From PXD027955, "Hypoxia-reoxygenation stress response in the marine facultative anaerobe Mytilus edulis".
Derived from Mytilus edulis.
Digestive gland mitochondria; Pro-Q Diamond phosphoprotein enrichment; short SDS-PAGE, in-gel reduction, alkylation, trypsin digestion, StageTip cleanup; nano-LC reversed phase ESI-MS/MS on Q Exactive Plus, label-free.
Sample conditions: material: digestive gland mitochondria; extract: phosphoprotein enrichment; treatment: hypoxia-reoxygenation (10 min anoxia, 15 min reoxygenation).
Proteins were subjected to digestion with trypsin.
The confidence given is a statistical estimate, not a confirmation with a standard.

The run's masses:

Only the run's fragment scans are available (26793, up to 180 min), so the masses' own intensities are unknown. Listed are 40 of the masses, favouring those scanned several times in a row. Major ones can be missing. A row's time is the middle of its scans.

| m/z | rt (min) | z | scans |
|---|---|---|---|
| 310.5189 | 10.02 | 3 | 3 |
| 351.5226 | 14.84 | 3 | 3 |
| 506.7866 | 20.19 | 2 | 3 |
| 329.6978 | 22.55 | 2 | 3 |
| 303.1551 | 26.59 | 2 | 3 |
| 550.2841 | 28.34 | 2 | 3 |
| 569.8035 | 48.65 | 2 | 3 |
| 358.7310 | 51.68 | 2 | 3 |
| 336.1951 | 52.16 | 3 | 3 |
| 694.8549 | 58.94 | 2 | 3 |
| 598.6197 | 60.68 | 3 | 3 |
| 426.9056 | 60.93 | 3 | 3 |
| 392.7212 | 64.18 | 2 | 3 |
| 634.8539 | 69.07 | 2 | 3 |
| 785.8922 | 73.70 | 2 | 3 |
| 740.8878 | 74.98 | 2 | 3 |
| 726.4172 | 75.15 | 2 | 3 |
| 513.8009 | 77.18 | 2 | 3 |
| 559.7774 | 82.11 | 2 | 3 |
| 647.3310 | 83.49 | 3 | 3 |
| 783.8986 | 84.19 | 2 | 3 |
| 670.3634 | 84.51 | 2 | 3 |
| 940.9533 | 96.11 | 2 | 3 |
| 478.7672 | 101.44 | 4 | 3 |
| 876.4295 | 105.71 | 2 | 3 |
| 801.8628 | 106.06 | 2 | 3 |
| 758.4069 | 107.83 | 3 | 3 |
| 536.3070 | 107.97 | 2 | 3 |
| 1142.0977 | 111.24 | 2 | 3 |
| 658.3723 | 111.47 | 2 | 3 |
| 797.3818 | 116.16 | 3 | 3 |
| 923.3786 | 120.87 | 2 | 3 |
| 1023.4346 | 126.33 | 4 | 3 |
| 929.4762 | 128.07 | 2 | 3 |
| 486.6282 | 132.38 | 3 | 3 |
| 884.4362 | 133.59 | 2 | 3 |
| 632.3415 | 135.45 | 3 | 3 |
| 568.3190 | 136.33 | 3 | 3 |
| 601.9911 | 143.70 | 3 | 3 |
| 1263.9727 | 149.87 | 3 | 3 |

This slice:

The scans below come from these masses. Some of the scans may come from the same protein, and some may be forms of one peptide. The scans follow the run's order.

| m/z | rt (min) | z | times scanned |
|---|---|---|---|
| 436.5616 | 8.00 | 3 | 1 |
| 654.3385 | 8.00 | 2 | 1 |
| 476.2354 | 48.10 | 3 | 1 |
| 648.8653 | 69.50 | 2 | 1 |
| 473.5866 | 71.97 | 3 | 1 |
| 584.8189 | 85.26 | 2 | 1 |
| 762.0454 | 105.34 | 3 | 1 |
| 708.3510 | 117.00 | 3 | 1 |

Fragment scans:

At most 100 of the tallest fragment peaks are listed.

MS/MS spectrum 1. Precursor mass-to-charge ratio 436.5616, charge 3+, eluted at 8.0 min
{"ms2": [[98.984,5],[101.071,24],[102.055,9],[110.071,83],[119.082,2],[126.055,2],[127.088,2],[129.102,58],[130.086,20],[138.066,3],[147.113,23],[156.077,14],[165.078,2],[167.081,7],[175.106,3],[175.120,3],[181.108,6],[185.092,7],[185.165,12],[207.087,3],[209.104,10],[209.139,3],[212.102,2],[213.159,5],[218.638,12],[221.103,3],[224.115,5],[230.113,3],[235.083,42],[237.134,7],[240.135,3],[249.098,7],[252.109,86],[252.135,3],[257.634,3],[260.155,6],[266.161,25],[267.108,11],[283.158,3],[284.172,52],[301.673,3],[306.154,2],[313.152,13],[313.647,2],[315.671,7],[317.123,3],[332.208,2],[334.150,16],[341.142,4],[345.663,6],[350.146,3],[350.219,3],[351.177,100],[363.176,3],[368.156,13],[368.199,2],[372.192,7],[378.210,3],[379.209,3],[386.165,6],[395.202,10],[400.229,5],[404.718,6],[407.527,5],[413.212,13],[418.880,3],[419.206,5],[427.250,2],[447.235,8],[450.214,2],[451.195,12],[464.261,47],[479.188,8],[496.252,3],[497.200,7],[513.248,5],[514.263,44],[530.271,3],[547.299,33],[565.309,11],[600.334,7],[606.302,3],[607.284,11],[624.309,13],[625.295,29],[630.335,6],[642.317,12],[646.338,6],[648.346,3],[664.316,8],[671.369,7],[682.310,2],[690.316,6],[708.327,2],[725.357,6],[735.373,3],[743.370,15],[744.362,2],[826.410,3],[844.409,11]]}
Suggested sequence: NHVITTQTEHK
Chance of being right: 99%
Other candidates: -
Protein: cysteine desulfurase (MEDL_41806, A0A8S3T4Y5)
Marked peaks:
* 351.177 = b3+
* 252.109 = b2+
* 110.071 = immonium H
* 129.102 = y1-H2O+
* 284.172 = y2+
* 464.261 = b4+
* 514.263 = y4+
* 235.083 = b2-NH3+
* 547.299 = b5-H2O+
* 625.295 = y5-NH3+
* 266.161 = y2-H2O+
* 101.071 = immonium Q
* 147.113 = y1+
* 130.086 = y1-NH3+
* 334.150 = b3-NH3+
* 743.370 = y6+
* 624.309 = y5-H2O+
* 368.156 = internal TEH
* 313.152 = y5-NH3++
* 413.212 = y3+
* 642.317 = y5+
* 185.165 = internal VI-CO
* 844.409 = y7+
* 565.309 = b5+
* 267.108 = internal EH
* 395.202 = y3-H2O+
* 102.055 = immonium E
* 447.235 = b4-NH3+
* 237.134 = internal HV
* 372.192 = y6++
* 249.098 = internal EH-H2O
* 725.357 = y6-H2O+
* 213.159 = internal VI
* 224.115 = a2+
* 648.346 = b6-H2O+
* 257.634 = y4++
* 283.158 = b5++
* 826.410 = y7-H2O+
* 496.252 = y4-H2O+
* 230.113 = internal TQ
* 350.219 = internal HVI
* 209.139 = internal HV-CO
* 350.146 = internal TEH-H2O
* 212.102 = internal TQ-H2O

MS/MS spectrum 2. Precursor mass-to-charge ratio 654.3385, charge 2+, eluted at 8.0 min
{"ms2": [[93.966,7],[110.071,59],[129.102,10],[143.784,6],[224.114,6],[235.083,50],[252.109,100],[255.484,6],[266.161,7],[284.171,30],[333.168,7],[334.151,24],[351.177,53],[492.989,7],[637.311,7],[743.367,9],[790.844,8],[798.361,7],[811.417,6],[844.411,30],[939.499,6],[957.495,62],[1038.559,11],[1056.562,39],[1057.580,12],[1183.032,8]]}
The same neutral mass as scan 1, in a different charge state and at about the same time. Shared peaks include that scan's b2+, b3+, y2+, y6+ and y7+.
Suggested sequence: NHVITTQTEHK
Chance of being right: 99%
Other candidates: -
Protein: cysteine desulfurase (MEDL_41806, A0A8S3T4Y5)
Marked peaks:
* 252.109 = b2+
* 957.495 = y8+
* 110.071 = immonium H
* 351.177 = b3+
* 235.083 = b2-NH3+
* 1056.562 = y9+
* 844.411 = y7+
* 284.171 = y2+
* 334.151 = b3-NH3+
* 1038.559 = y9-H2O+
* 129.102 = y1-H2O+
* 743.367 = y6+
* 266.161 = y2-H2O+
* 333.168 = b3-H2O+
* 224.114 = a2+

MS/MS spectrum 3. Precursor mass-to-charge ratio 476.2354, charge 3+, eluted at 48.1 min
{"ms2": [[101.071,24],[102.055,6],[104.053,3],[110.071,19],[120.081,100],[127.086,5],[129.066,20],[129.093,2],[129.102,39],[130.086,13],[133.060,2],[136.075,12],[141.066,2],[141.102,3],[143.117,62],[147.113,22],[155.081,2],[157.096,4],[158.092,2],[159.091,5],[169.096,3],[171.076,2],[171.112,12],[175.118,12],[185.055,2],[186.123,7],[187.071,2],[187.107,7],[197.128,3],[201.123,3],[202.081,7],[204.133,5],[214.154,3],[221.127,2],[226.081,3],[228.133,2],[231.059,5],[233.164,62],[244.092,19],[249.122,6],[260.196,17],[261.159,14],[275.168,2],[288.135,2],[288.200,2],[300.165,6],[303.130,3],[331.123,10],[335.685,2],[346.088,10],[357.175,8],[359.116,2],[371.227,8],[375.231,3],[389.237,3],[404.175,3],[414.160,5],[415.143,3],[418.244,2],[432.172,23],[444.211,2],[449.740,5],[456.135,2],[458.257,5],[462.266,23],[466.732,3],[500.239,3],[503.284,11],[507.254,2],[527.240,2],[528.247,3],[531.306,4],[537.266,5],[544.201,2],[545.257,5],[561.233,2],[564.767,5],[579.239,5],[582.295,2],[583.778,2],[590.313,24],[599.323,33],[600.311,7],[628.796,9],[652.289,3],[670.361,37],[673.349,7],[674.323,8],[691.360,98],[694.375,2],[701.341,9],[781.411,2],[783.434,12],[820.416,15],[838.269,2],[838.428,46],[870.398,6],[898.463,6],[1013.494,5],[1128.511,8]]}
Suggested sequence: AVGADDDLAHSSIR
Chance of being right: 99%
Other candidates: -
Protein: cysteine desulfurase (MEDL_41806, A0A8S3T4Y5)
Marked peaks:
* 143.117 = a2+
* 670.361 = y6+
* 599.323 = y5+
* 462.266 = y4+
* 110.071 = immonium H
* 244.092 = internal GAD
* 783.434 = y7+
* 171.112 = b2+
* 175.118 = y1+
* 346.088 = internal DDD
* 628.796 = y12++
* 1128.511 = y10+
* 898.463 = y8+
* 300.165 = y5++
* 449.740 = y8++
* 564.767 = y10++
* 1013.494 = y9+
* 375.231 = y3+
* 582.295 = y5-NH3+
* 228.133 = b3+
* 335.685 = y6++
* 158.092 = y1-NH3+
* 507.254 = y9++
* 359.116 = internal GADD
* 288.200 = y2+

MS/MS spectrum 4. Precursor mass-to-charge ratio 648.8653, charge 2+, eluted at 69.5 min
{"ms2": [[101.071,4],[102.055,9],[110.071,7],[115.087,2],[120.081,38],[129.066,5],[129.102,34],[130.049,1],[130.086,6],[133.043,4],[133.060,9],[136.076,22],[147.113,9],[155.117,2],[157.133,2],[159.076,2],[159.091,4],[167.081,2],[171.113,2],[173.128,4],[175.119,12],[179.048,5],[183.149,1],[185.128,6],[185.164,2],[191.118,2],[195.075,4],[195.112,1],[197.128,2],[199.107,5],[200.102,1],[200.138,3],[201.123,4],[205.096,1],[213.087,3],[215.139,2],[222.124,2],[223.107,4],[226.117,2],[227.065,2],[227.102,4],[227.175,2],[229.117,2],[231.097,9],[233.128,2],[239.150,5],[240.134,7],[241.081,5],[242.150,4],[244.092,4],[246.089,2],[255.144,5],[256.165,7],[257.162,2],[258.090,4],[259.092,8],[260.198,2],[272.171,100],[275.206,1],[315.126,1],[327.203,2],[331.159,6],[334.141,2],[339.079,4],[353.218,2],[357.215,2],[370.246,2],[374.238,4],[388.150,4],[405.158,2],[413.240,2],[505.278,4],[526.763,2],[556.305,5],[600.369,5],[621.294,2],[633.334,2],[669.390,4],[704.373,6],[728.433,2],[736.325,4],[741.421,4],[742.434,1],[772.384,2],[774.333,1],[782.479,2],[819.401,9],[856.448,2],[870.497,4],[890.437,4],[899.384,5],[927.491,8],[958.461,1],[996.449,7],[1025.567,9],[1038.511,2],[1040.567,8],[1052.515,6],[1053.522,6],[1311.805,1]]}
Suggested sequence: KQIADLIGADPR
Chance of being right: 99%
Other candidates: -
Protein: cysteine desulfurase (MEDL_41806, A0A8S3T4Y5)
Marked peaks:
* 272.171 = y2+
* 175.119 = y1+
* 1025.567 = b10+
* 1040.567 = y10+
* 927.491 = y9+
* 240.134 = b2-NH3+
* 255.144 = y2-NH3+
* 556.305 = b5+
* 239.150 = b2-H2O+
* 101.071 = immonium Q
* 244.092 = internal GAD
* 669.390 = b6+
* 242.150 = internal IGA
* 741.421 = y7+
* 856.448 = y8+
* 370.246 = b3+
* 782.479 = b7+
* 257.162 = b2+
* 413.240 = internal IADL
* 353.218 = b3-NH3+

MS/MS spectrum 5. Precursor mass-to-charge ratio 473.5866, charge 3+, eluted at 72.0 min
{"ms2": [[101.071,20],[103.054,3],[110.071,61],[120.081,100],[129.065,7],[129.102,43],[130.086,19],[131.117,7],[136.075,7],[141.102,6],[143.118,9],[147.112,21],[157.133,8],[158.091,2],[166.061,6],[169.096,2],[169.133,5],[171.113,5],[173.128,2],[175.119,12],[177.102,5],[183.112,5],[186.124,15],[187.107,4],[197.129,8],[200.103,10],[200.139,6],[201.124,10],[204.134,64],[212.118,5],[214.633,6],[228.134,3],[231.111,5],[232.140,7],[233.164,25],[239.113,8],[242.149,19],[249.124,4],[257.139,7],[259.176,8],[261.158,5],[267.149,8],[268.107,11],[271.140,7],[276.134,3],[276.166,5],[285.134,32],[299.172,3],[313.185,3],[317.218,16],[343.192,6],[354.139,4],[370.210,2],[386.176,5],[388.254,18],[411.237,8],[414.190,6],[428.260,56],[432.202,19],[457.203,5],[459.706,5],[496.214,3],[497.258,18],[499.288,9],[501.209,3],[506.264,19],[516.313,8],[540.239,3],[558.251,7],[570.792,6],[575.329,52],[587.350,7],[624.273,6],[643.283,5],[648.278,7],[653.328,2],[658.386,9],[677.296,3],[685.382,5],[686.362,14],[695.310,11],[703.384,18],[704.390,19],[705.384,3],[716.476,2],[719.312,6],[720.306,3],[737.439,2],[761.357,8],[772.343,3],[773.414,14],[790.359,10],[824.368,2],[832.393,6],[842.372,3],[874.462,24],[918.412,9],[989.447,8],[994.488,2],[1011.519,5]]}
Suggested sequence: IFFHTDAAQAIGK
Chance of being right: 99%
Other candidates: -
Protein: cysteine desulfurase (MEDL_41806, A0A8S3T4Y5)
Marked peaks:
* 120.081 = immonium F
* 204.134 = y2+
* 110.071 = immonium H
* 129.102 = y1-H2O+
* 285.134 = internal FH
* 233.164 = a2+
* 874.462 = y9+
* 147.112 = y1+
* 101.071 = immonium Q
* 130.086 = y1-NH3+
* 242.149 = internal AIG
* 432.202 = internal FFH
* 506.264 = y10++
* 497.258 = y10-H2O++
* 388.254 = y4+
* 317.218 = y3+
* 186.124 = y2-H2O+
* 773.414 = y8+
* 200.103 = internal AQ
* 143.118 = internal IG-CO
* 658.386 = y7+
* 499.288 = y5-NH3+
* 516.313 = y5+
* 761.357 = b6+
* 239.113 = internal HT
* 257.139 = internal FH-CO
* 587.350 = y6+
* 271.140 = internal AAQ
* 570.792 = y11-H2O++
* 832.393 = b7+
* 261.158 = b2+
* 1011.519 = y10+
* 171.113 = internal IG
* 354.139 = internal HTD
* 187.107 = y2-NH3+
* 313.185 = internal QAI
* 501.209 = internal FHTD
* 653.328 = y12++
* 994.488 = y10-NH3+
* 370.210 = internal QAIG

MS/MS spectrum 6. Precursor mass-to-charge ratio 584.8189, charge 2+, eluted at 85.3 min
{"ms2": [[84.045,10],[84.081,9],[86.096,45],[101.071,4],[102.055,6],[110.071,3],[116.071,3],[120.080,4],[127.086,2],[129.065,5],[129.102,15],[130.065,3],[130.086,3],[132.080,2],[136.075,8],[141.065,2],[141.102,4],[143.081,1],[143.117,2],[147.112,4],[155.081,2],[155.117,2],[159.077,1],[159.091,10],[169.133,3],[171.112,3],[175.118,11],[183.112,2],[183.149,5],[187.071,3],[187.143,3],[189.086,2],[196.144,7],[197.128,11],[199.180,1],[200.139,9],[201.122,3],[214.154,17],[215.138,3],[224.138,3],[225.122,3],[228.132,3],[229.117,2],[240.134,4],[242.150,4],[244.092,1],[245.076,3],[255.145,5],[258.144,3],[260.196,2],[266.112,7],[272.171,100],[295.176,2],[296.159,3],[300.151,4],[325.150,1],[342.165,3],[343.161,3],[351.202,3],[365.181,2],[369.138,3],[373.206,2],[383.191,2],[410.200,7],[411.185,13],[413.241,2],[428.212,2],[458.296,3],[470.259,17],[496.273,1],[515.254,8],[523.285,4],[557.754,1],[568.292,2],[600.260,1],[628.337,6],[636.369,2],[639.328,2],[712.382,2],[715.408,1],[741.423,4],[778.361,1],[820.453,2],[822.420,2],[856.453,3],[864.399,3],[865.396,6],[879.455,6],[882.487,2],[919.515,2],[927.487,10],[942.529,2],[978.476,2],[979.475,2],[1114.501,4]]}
Relative to scan 4, this peptide measures about 128.09 Da lighter. Shared peaks include that scan's y1+, y2+, y7+, y8+ and y9+. Moved by the same mass: scan 4's b3+ to 242.150 (b2+ here), b5+ to 428.212 (b4+ here).
Suggested sequence: QIADLIGADPR
Chance of being right: 99%
Other candidates: -
Protein: cysteine desulfurase (MEDL_41806, A0A8S3T4Y5)
Marked peaks:
* 272.171 = y2+
* 86.096 = immonium L/I
* 214.154 = a2+
* 411.185 = b4-NH3+
* 175.118 = y1+
* 927.487 = y9+
* 84.045 = immonium Q-NH3
* 515.254 = y5+
* 410.200 = b4-H2O+
* 879.455 = b9-H2O+
* 628.337 = y6+
* 255.145 = y2-NH3+
* 129.065 = internal GA
* 741.423 = y7+
* 242.150 = b2+
* 523.285 = b5-H2O+
* 101.071 = a1+
* 187.071 = internal AD
* 856.453 = y8+
* 225.122 = b2-NH3+
* 224.138 = b2-H2O+
* 296.159 = b3-NH3+
* 201.122 = internal DL-CO
* 171.112 = internal IG
* 413.241 = internal IADL
* 295.176 = b3-H2O+
* 143.117 = internal IG-CO
* 636.369 = b6-H2O+
* 428.212 = b4+
* 229.117 = internal DL
* 159.077 = internal AD-CO
* 244.092 = internal GAD

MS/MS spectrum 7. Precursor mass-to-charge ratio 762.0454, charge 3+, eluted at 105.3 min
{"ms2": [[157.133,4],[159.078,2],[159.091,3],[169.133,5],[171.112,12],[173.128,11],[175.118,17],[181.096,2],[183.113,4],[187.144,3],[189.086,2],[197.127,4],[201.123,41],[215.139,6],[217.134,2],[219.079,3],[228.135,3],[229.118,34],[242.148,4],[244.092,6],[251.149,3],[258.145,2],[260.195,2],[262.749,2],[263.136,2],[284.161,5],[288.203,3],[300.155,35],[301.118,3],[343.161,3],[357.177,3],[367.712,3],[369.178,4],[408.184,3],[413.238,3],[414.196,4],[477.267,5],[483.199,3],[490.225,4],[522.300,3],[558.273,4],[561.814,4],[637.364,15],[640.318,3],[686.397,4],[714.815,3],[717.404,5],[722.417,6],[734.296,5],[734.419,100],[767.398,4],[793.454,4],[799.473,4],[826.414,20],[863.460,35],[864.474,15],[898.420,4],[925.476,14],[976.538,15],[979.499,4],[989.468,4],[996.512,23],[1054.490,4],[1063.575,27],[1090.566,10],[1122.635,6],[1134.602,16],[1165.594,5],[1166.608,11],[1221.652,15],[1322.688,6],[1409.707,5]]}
Suggested sequence: DIALSSGSAC[Carbamidomethyl]TSASLEPSYVLR
Chance of being right: 99%
Other candidates: -
Protein: cysteine desulfurase (MEDL_41806, A0A8S3T4Y5)
Marked peaks:
* 734.419 = y6+
* 201.123 = a2+
* 863.460 = y7+
* 300.155 = b3+
* 229.118 = b2+
* 1063.575 = y9+
* 175.118 = y1+
* 1134.602 = y10+
* 1221.652 = y11+
* 976.538 = y8+
* 637.364 = y5+
* 1322.688 = y12+
* 413.238 = b4+
* 367.712 = y6++
* 288.203 = y2+
* 263.136 = internal YV
* 189.086 = internal TS
* 159.078 = internal SA

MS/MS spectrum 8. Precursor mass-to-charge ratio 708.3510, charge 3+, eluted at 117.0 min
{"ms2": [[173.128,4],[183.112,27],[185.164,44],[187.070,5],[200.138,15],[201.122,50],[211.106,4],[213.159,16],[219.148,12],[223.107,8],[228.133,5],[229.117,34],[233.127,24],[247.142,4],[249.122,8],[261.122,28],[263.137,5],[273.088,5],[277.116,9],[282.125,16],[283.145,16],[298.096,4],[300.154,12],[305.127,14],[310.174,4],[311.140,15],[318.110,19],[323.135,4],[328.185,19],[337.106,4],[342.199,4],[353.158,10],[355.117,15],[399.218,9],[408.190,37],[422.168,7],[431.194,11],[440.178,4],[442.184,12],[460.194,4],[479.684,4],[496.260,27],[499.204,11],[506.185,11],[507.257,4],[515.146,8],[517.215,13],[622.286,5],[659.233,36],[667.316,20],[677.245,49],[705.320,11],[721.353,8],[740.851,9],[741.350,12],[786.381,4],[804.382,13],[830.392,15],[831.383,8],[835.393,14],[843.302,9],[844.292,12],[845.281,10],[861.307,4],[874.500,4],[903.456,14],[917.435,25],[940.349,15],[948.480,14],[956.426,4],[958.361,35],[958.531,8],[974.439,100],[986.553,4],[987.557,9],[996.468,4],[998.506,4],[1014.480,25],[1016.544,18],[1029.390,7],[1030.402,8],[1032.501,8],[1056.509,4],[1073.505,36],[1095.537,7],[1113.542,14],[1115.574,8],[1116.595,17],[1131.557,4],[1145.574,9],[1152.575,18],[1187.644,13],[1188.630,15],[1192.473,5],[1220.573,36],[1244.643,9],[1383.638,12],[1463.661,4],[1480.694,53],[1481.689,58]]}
Suggested sequence: VLDAMLPYFVGSYGNPHSR
Chance of being right: 99%
Other candidates: -
Protein: cysteine desulfurase (MEDL_41806, A0A8S3T4Y5)
Marked peaks:
* 974.439 = y9+
* 1481.689 = y13+ isotope
* 1480.694 = y13+
* 185.164 = a2+
* 408.190 = internal PYF
* 1073.505 = y10+
* 1220.573 = y11+
* 496.260 = y4+
* 667.316 = y6+
* 318.110 = internal DAM
* 328.185 = b3+
* 213.159 = b2+
* 830.392 = y7+
* 903.456 = b8+
* 300.154 = internal LDA
* 741.350 = y13++ isotope
* 1383.638 = y12+
* 431.194 = internal LDAM
* 740.851 = y13++
* 399.218 = b4+
* 422.168 = internal SYGN
* 956.426 = y9-H2O+
* 507.257 = internal PYFV
* 310.174 = b3-H2O+
* 1463.661 = y13-NH3+

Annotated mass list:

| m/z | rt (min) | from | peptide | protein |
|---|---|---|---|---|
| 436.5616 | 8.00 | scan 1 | NHVITTQTEHK | cysteine desulfurase (A0A8S3T4Y5) |
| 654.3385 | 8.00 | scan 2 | NHVITTQTEHK | cysteine desulfurase (A0A8S3T4Y5) |
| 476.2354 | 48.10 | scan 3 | AVGADDDLAHSSIR | cysteine desulfurase (A0A8S3T4Y5) |
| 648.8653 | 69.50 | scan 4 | KQIADLIGADPR | cysteine desulfurase (A0A8S3T4Y5) |
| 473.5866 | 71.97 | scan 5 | IFFHTDAAQAIGK | cysteine desulfurase (A0A8S3T4Y5) |
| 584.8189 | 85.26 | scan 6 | QIADLIGADPR | cysteine desulfurase (A0A8S3T4Y5) |
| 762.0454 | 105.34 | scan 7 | DIALSSGSAC[Carbamidomethyl]TSASLEPSYVLR | cysteine desulfurase (A0A8S3T4Y5) |
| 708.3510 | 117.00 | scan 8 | VLDAMLPYFVGSYGNPHSR | cysteine desulfurase (A0A8S3T4Y5) |

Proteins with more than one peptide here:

- Scans 1, 2, 3, 4, 5, 6, 7 and 8: 7 peptides of cysteine desulfurase (MEDL_41806, A0A8S3T4Y5). These scans cover residues 75-93, 110-121, 149-159, 229-241 and 374-409 of its 439 residues.